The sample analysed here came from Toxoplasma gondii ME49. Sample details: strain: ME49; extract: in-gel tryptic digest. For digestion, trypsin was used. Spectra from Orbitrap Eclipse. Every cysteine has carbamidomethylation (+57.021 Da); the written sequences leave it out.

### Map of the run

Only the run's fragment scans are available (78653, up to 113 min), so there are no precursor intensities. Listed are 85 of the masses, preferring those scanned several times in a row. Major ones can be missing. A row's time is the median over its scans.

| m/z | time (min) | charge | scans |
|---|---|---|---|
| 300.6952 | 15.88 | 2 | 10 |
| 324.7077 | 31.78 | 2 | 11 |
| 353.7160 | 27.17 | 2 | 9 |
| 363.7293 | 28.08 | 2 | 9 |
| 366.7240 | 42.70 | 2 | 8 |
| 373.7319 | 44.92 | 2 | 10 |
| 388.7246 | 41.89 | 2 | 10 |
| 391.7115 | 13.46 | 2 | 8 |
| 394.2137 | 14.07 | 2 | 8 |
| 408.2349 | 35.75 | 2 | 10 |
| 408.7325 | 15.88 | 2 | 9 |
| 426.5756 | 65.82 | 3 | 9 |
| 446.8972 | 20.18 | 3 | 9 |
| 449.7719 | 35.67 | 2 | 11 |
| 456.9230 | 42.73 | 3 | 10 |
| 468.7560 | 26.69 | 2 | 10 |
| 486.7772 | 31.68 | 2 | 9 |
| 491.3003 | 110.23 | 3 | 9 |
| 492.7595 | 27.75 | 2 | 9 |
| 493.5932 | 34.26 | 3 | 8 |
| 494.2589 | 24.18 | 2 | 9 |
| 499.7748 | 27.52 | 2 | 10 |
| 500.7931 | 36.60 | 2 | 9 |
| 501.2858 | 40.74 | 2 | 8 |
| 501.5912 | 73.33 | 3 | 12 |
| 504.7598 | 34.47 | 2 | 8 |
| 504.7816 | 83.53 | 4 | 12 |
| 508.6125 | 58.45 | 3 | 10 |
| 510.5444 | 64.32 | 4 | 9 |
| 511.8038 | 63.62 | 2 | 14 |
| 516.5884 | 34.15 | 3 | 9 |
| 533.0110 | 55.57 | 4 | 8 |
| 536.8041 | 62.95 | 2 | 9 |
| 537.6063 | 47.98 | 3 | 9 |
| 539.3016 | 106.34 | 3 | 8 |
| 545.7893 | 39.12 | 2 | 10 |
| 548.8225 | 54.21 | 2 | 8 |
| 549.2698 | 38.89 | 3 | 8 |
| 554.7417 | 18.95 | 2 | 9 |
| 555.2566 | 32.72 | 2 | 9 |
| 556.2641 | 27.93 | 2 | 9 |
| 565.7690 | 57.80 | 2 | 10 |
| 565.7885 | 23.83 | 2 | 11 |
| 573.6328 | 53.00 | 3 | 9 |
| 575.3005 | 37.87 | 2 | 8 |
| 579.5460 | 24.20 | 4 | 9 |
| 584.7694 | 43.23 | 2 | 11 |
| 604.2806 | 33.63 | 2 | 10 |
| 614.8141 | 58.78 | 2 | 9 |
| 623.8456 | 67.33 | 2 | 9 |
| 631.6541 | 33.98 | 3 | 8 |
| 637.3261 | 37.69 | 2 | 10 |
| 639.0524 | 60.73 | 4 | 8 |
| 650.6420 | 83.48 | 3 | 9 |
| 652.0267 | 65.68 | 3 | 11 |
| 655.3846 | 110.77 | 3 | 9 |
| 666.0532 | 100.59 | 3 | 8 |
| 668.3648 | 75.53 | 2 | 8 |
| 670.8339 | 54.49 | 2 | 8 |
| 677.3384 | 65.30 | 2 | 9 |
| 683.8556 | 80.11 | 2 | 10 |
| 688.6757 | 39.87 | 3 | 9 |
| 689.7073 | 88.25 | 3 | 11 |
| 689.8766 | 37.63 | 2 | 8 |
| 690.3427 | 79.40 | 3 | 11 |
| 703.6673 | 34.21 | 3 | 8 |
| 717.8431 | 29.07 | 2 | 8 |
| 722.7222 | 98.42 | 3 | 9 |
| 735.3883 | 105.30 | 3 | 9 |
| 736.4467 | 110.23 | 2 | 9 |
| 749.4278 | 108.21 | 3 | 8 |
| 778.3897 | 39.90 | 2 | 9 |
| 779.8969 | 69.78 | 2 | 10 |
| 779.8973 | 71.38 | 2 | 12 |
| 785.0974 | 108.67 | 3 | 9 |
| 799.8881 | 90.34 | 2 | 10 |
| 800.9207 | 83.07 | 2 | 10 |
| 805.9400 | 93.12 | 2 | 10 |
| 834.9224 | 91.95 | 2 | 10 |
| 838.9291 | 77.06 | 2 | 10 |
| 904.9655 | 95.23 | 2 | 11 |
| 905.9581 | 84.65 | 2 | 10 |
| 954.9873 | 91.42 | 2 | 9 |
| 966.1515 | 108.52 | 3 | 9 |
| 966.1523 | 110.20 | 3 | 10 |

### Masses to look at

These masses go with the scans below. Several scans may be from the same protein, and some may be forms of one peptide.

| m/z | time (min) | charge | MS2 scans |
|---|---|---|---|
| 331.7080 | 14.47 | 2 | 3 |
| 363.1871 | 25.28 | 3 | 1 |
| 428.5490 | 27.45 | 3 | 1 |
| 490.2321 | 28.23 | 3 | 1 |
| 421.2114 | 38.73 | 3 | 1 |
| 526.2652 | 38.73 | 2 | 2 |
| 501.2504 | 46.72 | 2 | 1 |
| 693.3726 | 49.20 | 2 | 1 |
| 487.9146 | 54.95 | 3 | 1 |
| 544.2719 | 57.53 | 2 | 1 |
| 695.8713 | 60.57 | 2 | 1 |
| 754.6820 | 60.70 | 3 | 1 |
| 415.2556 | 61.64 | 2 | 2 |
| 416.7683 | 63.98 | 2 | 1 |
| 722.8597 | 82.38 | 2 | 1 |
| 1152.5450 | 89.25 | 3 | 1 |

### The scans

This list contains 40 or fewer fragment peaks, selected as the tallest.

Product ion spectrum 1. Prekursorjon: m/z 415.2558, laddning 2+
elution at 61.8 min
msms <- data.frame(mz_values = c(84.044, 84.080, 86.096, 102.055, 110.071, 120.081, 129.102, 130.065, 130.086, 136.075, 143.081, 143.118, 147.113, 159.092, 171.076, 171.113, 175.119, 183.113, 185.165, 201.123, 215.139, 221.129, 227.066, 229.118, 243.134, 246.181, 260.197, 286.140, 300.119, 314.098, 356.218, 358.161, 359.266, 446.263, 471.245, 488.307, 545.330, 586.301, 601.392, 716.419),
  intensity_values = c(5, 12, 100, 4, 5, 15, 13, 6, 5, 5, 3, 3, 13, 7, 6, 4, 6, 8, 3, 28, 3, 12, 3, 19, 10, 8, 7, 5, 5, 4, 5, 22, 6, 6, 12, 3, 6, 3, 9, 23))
ID: IDLELVK (secure, 99%)
From: PH domain-containing protein (TGME49_294630, A0A125YIN7)
Fragment matches: 84.044 E-H2O immonium | 84.080 K-NH3 immonium | 86.096 L/I immonium | 102.055 E immonium | 129.102 y1-H2O | 130.086 y1-NH3 | 147.113 y1 | 201.123 a2 | 215.139 int(LE-CO) | 229.118 b2 | 243.134 int(LE) | 246.181 y2 | 356.218 int(LEL) | 358.161 int(DLE) | 359.266 y3 | 471.245 b4 | 488.307 y4 | 601.392 y5 | 716.419 y6

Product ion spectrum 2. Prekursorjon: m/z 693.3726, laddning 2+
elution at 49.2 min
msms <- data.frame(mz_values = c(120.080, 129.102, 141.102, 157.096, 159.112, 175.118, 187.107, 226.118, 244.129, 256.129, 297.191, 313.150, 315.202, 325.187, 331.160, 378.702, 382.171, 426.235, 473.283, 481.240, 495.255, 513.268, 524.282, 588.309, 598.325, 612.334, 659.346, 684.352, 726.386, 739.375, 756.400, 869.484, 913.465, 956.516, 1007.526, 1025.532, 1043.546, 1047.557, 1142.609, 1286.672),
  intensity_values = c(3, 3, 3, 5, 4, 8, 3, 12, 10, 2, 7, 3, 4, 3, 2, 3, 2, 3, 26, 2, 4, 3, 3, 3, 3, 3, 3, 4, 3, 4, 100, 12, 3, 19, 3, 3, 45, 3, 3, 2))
ID: VGSVSSLPADGLQR (secure, 99%)
From: PH domain-containing protein (TGME49_294630, A0A125YIN7)
Fragment matches: 129.102 a2 | 157.096 b2 | 159.112 int(SV-CO) | 175.118 y1 | 187.107 int(SV) | 226.118 b3-H2O | 244.129 b3 | 325.187 b4-H2O | 331.160 int(GSVS) | 378.702 y7 2+ | 473.283 y4 | 513.268 y10-H2O 2+ | 588.309 y5 | 612.334 b7-H2O | 659.346 y6 | 739.375 y7-NH3 | 756.400 y7 | 869.484 y8 | 913.465 b10 | 956.516 y9 | 1025.532 y10-H2O | 1043.546 y10 | 1142.609 y11 | 1286.672 y13

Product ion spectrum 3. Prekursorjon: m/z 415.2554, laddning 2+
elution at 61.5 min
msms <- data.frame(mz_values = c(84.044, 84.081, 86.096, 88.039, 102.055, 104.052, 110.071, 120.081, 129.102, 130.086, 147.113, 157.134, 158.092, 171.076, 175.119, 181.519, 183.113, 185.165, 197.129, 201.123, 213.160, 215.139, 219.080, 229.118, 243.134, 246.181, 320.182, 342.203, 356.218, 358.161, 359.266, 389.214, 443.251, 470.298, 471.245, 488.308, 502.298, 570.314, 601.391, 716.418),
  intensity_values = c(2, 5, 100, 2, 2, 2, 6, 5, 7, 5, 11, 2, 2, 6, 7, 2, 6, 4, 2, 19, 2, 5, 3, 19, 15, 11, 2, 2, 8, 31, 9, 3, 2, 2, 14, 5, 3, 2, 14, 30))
The same precursor as scan 1 and at about the same time. The peaks in common include that scan's b2, b4, y1, y2, y3, y4, y5 and y6.
ID: IDLELVK (secure, 99%)
From: PH domain-containing protein (TGME49_294630, A0A125YIN7)
Fragment matches: 84.044 E-H2O immonium | 84.081 K-NH3 immonium | 86.096 L/I immonium | 88.039 D immonium | 102.055 E immonium | 129.102 y1-H2O | 130.086 y1-NH3 | 147.113 y1 | 185.165 int(LV-CO) | 201.123 a2 | 213.160 int(LV) | 215.139 int(LE-CO) | 229.118 b2 | 243.134 int(LE) | 246.181 y2 | 342.203 b3 | 356.218 int(LEL) | 358.161 int(DLE) | 359.266 y3 | 443.251 a4 | 470.298 y4-H2O | 471.245 b4 | 488.308 y4 | 601.391 y5 | 716.418 y6

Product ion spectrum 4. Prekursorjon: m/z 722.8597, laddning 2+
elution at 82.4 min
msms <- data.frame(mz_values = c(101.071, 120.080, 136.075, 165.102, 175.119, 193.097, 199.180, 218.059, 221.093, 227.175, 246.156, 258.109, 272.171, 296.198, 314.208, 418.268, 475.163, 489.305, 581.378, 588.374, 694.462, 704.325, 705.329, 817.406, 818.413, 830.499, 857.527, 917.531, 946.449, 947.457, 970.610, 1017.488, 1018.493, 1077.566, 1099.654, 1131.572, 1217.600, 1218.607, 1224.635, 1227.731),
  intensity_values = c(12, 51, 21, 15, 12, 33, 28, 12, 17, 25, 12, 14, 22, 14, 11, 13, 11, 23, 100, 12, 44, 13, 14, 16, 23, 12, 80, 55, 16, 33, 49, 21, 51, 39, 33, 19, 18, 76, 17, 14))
ID: GYFCSELVASALK (secure, 99%)
From: PH domain-containing protein (TGME49_294630, A0A125YIN7)
Fragment matches: 120.080 F immonium | 136.075 Y immonium | 193.097 a2 | 221.093 b2 | 314.208 y3-NH3 | 418.268 y4 | 489.305 y5 | 588.374 y6 | 830.499 y8 | 917.531 y9 | 1077.566 y10 | 1224.635 y11
Apparently also in the isolation window: GCQELYLPVIPR (2+, m/z 722.88): 175.119 y1 | 218.059 b2 | 272.171 y2 | 475.163 b4 | 581.378 y5 | 694.462 y6 | 857.527 y7 | 970.610 y8 | 1099.654 y9

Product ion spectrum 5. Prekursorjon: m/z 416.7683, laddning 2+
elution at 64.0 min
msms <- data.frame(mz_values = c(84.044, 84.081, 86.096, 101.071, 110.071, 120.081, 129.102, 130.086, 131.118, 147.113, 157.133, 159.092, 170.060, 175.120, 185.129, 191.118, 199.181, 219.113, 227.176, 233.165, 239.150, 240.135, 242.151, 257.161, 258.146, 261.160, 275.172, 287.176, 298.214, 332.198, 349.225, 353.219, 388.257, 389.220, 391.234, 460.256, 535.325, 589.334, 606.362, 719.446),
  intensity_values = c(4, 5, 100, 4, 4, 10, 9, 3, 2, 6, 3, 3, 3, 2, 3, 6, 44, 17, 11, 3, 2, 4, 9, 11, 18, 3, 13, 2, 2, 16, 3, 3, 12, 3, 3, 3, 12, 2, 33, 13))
ID: LLAFLQK (secure, 99%)
From: PH domain-containing protein (TGME49_294630, A0A125YIN7)
Fragment matches: 84.044 Q-NH3 immonium | 84.081 K-NH3 immonium | 86.096 L/I immonium | 101.071 Q immonium | 120.081 F immonium | 129.102 y1-H2O | 130.086 y1-NH3 | 147.113 y1 | 157.133 int(LA-CO) | 185.129 int(LA) | 191.118 int(AF-CO) | 199.181 a2 | 219.113 int(AF) | 227.176 b2 | 233.165 int(FL-CO) | 242.151 int(LQ) | 257.161 y2-H2O | 258.146 y2-NH3 | 261.160 int(FL) | 275.172 y2 | 298.214 b3 | 332.198 int(LAF) | 388.257 y3 | 389.220 int(FLQ) | 460.256 int(AFLQ) | 535.325 y4 | 589.334 y5-NH3 | 606.362 y5 | 719.446 y6

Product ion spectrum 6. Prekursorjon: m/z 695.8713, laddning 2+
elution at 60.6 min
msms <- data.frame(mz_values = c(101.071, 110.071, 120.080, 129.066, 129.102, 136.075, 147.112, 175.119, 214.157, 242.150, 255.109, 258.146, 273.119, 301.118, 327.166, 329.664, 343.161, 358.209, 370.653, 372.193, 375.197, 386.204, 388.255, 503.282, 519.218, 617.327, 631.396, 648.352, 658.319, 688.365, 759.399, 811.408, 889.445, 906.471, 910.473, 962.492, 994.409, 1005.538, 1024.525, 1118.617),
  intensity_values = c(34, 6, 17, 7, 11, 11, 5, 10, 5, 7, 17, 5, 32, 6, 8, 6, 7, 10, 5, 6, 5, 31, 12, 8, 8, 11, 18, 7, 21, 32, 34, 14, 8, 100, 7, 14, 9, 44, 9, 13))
ID: GSQLVFAANDLQK (secure, 99%)
From: PH domain-containing protein (TGME49_294630, A0A125YIN7)
Fragment matches: 101.071 Q immonium | 120.080 F immonium | 129.102 y1-H2O | 147.112 y1 | 214.157 int(QL-CO) | 242.150 int(QL) | 255.109 b3-H2O | 258.146 y2-NH3 | 273.119 b3 | 343.161 int(NDL) | 358.209 a4 | 386.204 b4 | 388.255 y3 | 503.282 y4 | 617.327 y5 | 688.365 y6 | 759.399 y7 | 889.445 y8-NH3 | 906.471 y8 | 1005.538 y9 | 1118.617 y10

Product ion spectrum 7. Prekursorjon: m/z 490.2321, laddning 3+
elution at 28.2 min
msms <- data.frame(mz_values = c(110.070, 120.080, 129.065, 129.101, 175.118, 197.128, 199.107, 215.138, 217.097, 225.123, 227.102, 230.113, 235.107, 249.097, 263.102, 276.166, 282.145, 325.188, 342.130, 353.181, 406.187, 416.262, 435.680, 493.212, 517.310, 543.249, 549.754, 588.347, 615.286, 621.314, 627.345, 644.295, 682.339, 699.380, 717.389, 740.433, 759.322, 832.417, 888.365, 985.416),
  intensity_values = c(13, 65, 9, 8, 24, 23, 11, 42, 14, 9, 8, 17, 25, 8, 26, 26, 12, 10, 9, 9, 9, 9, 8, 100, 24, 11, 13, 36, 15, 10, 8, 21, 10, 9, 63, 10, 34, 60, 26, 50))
ID: EIGALPEDTHCAR (secure, 99%)
From: PH domain-containing protein (TGME49_294630, A0A125YIN7)
Fragment matches: 110.070 H immonium | 129.065 int(GA) | 175.118 y1 | 199.107 int(PE-CO) | 215.138 a2 | 225.123 b2-H2O | 227.102 int(PE) | 282.145 b3-H2O | 342.130 int(PED) | 353.181 b4-H2O | 406.187 y3 | 435.680 y7-H2O 2+ | 493.212 y8 2+ | 543.249 y4 | 549.754 y9 2+ | 644.295 y5 | 759.322 y6 | 888.365 y7 | 985.416 y8

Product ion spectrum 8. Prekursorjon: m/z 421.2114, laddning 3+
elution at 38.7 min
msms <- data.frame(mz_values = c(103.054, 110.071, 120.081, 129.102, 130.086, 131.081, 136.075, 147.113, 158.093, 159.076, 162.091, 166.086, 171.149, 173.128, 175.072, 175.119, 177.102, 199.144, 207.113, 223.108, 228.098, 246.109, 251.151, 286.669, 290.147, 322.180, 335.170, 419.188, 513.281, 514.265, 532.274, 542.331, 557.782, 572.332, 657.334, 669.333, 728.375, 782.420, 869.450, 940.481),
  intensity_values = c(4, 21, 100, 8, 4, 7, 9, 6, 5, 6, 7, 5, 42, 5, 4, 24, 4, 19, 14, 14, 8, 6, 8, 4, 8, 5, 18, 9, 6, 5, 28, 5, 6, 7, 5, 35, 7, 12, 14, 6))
ID: FSSASLHLEDR (secure, 99%)
From: PH domain-containing protein (TGME49_294630, A0A125YIN7)
Fragment matches: 110.071 H immonium | 120.081 F immonium | 131.081 int(SA-CO) | 158.093 y1-NH3 | 159.076 int(SA) | 175.072 int(SS) | 175.119 y1 | 207.113 a2 | 228.098 int(SSA-H2O) | 246.109 int(SSA) | 251.151 int(LH) | 290.147 y2 | 335.170 y5 2+ | 419.188 y3 | 514.265 y9 2+ | 532.274 y4 | 557.782 y10 2+ | 669.333 y5 | 782.420 y6 | 869.450 y7 | 940.481 y8

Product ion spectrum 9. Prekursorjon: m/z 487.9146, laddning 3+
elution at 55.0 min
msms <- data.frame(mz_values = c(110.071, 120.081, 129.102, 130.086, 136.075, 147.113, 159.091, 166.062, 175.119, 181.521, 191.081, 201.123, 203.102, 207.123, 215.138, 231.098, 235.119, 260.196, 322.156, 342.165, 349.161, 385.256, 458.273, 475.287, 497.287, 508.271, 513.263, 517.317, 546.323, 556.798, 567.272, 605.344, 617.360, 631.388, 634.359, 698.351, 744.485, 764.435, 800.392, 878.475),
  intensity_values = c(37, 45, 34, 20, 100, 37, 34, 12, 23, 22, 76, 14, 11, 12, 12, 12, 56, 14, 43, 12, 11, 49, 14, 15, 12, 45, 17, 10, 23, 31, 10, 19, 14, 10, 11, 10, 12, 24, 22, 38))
ID: YWPHNFAAGSALK (secure, 99%)
From: PH domain-containing protein (TGME49_294630, A0A125YIN7)
Fragment matches: 110.071 H immonium | 120.081 F immonium | 129.102 y1-H2O | 130.086 y1-NH3 | 136.075 Y immonium | 147.113 y1 | 159.091 W immonium | 201.123 y4-NH3 2+ | 207.123 int(PH-CO) | 235.119 int(PH) | 260.196 y2 | 322.156 a2 | 349.161 int(PHN) | 475.287 y5 | 508.271 y10 2+ | 546.323 y6 | 556.798 y11 2+ | 617.360 y7 | 764.435 y8 | 878.475 y9

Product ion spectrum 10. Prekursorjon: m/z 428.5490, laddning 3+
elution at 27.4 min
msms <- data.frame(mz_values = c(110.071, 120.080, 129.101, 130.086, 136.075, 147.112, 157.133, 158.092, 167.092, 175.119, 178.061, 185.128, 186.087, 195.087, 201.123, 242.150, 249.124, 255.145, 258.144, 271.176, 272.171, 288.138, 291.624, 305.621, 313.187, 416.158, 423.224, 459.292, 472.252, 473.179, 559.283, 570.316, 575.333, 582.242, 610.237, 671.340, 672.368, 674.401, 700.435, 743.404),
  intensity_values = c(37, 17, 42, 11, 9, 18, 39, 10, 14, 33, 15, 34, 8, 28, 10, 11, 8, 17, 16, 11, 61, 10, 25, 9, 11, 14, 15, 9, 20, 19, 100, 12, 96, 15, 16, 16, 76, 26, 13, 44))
ID: GHYDHVGMVLR (secure, 99%)
From: PH domain-containing protein (TGME49_294630, A0A125YIN7)
Fragment matches: 110.071 H immonium | 136.075 Y immonium | 158.092 y1-NH3 | 167.092 a2 | 175.119 y1 | 195.087 b2 | 271.176 y2-NH3 | 288.138 int(VGM) | 305.621 b5 2+ | 416.158 int(HYD) | 473.179 b4 | 575.333 y5 | 582.242 a5 | 610.237 b5 | 674.401 y6
Apparently also in the isolation window: LAISAEPR (2+, m/z 428.75): 185.128 b2 | 272.171 y2 | 472.252 y4 | 559.283 y5 | 672.368 y6 | 743.404 y7

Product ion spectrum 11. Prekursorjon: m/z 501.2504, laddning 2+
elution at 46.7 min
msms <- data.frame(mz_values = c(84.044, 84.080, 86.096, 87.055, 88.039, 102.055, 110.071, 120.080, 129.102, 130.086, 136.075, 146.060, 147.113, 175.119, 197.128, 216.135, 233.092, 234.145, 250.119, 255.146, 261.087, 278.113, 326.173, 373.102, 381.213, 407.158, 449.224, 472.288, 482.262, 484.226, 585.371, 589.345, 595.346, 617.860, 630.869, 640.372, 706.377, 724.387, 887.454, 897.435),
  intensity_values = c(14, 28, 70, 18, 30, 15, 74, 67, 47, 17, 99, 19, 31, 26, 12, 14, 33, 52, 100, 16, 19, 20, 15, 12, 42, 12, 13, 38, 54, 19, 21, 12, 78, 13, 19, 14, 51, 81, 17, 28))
ID: NYELTFSK (secure, 99%)
From: PH domain-containing protein (TGME49_294630, A0A125YIN7)
Fragment matches: 84.044 E-H2O immonium | 84.080 K-NH3 immonium | 86.096 L/I immonium | 87.055 a1 | 102.055 E immonium | 120.080 F immonium | 129.102 y1-H2O | 130.086 y1-NH3 | 136.075 Y immonium | 147.113 y1 | 216.135 y2-H2O | 234.145 y2 | 250.119 a2 | 261.087 b2-NH3 | 278.113 b2 | 381.213 y3 | 407.158 b3 | 482.262 y4 | 595.346 y5 | 706.377 y6-H2O | 724.387 y6 | 887.454 y7

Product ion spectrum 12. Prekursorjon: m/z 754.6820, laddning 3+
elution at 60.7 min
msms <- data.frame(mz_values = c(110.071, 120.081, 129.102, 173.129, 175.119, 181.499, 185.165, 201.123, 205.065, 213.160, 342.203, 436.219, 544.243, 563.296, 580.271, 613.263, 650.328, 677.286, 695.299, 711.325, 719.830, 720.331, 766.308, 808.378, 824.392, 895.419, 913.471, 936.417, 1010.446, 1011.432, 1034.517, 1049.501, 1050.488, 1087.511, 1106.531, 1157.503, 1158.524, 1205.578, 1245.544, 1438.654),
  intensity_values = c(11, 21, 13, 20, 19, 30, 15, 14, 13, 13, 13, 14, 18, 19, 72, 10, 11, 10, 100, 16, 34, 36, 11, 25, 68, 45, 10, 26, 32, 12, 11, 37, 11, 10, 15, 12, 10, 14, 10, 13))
ID: SSSPGSHLAPPSFDSLDGSSSSR (probable, 90%)
From: PH domain-containing protein (TGME49_294630, A0A125YIN7)
Fragment matches: 110.071 H immonium | 120.081 F immonium | 173.129 int(SL-CO) | 175.119 y1 | 201.123 int(SL) | 436.219 y4 | 544.243 int(PPSFD) | 563.296 int(PGSHLA) | 580.271 y6 | 677.286 y7-H2O | 695.299 y7 | 711.325 y14-NH3 2+ | 719.830 y14 2+ | 720.331 y14 2+ M+1 | 808.378 y8 | 824.392 b9 | 895.419 y9 | 1010.446 y10 | 1087.511 b12-H2O | 1157.503 y11 | 1438.654 y14

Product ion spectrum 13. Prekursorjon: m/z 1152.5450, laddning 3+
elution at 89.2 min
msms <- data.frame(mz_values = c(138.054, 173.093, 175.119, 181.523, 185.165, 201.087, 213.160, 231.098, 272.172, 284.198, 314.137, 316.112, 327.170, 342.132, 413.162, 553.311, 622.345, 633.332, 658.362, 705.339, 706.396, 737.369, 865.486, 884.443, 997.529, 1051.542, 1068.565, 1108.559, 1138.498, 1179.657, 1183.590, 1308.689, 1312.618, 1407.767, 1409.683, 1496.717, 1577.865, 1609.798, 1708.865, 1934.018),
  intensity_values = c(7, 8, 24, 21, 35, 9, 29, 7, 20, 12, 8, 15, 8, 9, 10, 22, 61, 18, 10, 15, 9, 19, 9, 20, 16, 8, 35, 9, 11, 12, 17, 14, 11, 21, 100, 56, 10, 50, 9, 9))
ID: VLAEDEDSGQETAATETVLSPEDALFDGGVHPR (probable, 90%)
From: PH domain-containing protein (TGME49_294630, A0A125YIN7)
Fragment matches: 173.093 int(TA) | 175.119 y1 | 185.165 a2 | 201.087 int(AE) | 213.160 b2 | 231.098 int(ET) | 272.172 y2 | 284.198 b3 | 314.137 int(SPE) | 316.112 int(AED) | 342.132 int(PED) | 622.345 y6 | 705.339 y13 2+ | 737.369 y7 | 884.443 y8 | 997.529 y9 | 1051.542 y10-NH3 | 1068.565 y10 | 1183.590 y11 | 1312.618 y12 | 1409.683 y13 | 1496.717 y14 | 1609.798 y15 | 1708.865 y16

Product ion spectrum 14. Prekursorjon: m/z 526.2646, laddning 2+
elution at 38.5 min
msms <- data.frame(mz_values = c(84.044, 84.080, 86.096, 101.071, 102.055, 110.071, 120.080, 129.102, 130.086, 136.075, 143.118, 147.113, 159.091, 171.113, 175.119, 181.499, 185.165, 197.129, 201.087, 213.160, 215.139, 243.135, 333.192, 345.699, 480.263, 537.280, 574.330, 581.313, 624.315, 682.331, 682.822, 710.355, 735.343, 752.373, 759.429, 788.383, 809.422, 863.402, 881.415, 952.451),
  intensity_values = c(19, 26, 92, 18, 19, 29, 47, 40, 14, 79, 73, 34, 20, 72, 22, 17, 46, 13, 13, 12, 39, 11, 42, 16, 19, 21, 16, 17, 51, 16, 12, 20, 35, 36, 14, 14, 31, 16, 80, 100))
ID: VAEQSGFWK (secure, 99%)
From: PH domain-containing protein (TGME49_294630, A0A125YIN7)
Fragment matches: 84.044 E-H2O immonium | 84.080 K-NH3 immonium | 101.071 Q immonium | 102.055 E immonium | 120.080 F immonium | 129.102 y1-H2O | 130.086 y1-NH3 | 143.118 a2 | 147.113 y1 | 159.091 W immonium | 171.113 b2 | 201.087 int(AE) | 333.192 y2 | 480.263 y3 | 537.280 y4 | 624.315 y5 | 735.343 y6-NH3 | 752.373 y6 | 863.402 y7-H2O | 881.415 y7 | 952.451 y8

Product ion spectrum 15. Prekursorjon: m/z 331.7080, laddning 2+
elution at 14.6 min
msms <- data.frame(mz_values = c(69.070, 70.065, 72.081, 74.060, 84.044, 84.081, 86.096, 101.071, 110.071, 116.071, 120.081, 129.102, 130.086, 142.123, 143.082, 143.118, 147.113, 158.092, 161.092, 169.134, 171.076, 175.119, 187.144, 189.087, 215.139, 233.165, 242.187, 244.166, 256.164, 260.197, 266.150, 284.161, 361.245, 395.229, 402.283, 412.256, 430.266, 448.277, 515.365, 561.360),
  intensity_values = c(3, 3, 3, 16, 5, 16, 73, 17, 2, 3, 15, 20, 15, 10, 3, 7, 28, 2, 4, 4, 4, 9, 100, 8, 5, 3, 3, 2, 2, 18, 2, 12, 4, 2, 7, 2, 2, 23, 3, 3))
ID: not identified

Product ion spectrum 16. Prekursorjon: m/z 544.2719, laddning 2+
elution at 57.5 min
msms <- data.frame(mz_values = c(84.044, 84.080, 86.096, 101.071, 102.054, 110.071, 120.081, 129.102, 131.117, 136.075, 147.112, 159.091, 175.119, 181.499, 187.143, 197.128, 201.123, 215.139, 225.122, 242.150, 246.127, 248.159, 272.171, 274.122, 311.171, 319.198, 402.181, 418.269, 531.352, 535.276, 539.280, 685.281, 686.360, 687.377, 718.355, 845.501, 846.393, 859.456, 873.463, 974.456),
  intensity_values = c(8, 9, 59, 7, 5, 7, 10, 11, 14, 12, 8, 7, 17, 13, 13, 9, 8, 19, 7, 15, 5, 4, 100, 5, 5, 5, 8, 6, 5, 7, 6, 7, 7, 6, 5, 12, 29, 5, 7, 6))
ID: IQCLWDPR (secure, 99%)
From: PH domain-containing protein (TGME49_294630, A0A125YIN7)
Fragment matches: 84.044 Q-NH3 immonium | 86.096 L/I immonium | 101.071 Q immonium | 159.091 W immonium | 175.119 y1 | 225.122 b2-NH3 | 242.150 b2 | 246.127 int(CL-CO) | 272.171 y2 | 274.122 int(CL) | 402.181 b3 | 686.360 y5 | 846.393 y6 | 974.456 y7

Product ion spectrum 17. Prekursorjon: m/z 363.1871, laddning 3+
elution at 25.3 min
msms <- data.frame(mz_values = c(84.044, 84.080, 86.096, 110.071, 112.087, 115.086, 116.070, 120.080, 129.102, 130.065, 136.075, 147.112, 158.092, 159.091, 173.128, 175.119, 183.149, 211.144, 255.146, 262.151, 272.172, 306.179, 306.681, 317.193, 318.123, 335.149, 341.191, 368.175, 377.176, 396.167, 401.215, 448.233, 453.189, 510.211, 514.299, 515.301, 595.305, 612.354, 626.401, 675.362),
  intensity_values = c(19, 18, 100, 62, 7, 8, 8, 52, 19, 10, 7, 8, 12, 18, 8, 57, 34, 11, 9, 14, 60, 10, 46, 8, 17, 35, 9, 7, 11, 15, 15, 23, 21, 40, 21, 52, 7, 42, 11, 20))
ID: QFHGGLLCR (probable, 90%)
From: PH domain-containing protein (TGME49_294630, A0A125YIN7)
Fragment matches: 84.044 Q-NH3 immonium | 86.096 L/I immonium | 110.071 H immonium | 112.087 R-NH3 immonium | 120.080 F immonium | 158.092 y1-NH3 | 175.119 y1 | 318.123 y2-NH3 | 335.149 y2 | 396.167 b3-NH3 | 448.233 y3 | 453.189 b4-NH3 | 510.211 b5-NH3 | 675.362 y6

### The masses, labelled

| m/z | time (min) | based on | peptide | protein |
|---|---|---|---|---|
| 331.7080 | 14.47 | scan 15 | unknown | - |
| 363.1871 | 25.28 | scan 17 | QFHGGLLCR | PH domain-containing protein (A0A125YIN7) |
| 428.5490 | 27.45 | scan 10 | GHYDHVGMVLR | PH domain-containing protein (A0A125YIN7) |
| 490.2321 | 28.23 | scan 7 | EIGALPEDTHCAR | PH domain-containing protein (A0A125YIN7) |
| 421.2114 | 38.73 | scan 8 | FSSASLHLEDR | PH domain-containing protein (A0A125YIN7) |
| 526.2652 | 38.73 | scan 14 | VAEQSGFWK | PH domain-containing protein (A0A125YIN7) |
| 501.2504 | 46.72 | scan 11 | NYELTFSK | PH domain-containing protein (A0A125YIN7) |
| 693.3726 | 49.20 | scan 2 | VGSVSSLPADGLQR | PH domain-containing protein (A0A125YIN7) |
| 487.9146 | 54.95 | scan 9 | YWPHNFAAGSALK | PH domain-containing protein (A0A125YIN7) |
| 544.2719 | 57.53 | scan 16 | IQCLWDPR | PH domain-containing protein (A0A125YIN7) |
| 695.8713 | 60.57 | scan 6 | GSQLVFAANDLQK | PH domain-containing protein (A0A125YIN7) |
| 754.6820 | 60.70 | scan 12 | SSSPGSHLAPPSFDSLDGSSSSR | PH domain-containing protein (A0A125YIN7) |
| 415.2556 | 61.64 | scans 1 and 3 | IDLELVK | PH domain-containing protein (A0A125YIN7) |
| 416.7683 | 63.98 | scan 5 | LLAFLQK | PH domain-containing protein (A0A125YIN7) |
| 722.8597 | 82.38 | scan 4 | GYFCSELVASALK | PH domain-containing protein (A0A125YIN7) |
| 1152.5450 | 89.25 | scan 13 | VLAEDEDSGQETAATETVLSPEDALFDGGVHPR | PH domain-containing protein (A0A125YIN7) |

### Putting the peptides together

- Scans 1, 2, 3, 4, 5, 6, 7, 8, 9, 10, 11, 12, 13, 14, 16 and 17: 15 peptides of PH domain-containing protein (TGME49_294630, A0A125YIN7). These scans cover residues 103-116, 124-146, 242-252, 380-412, 484-490, 493-509, 538-550, 598-606, 643-653, 707-713, 718-725 and 739-777 of its 880 residues.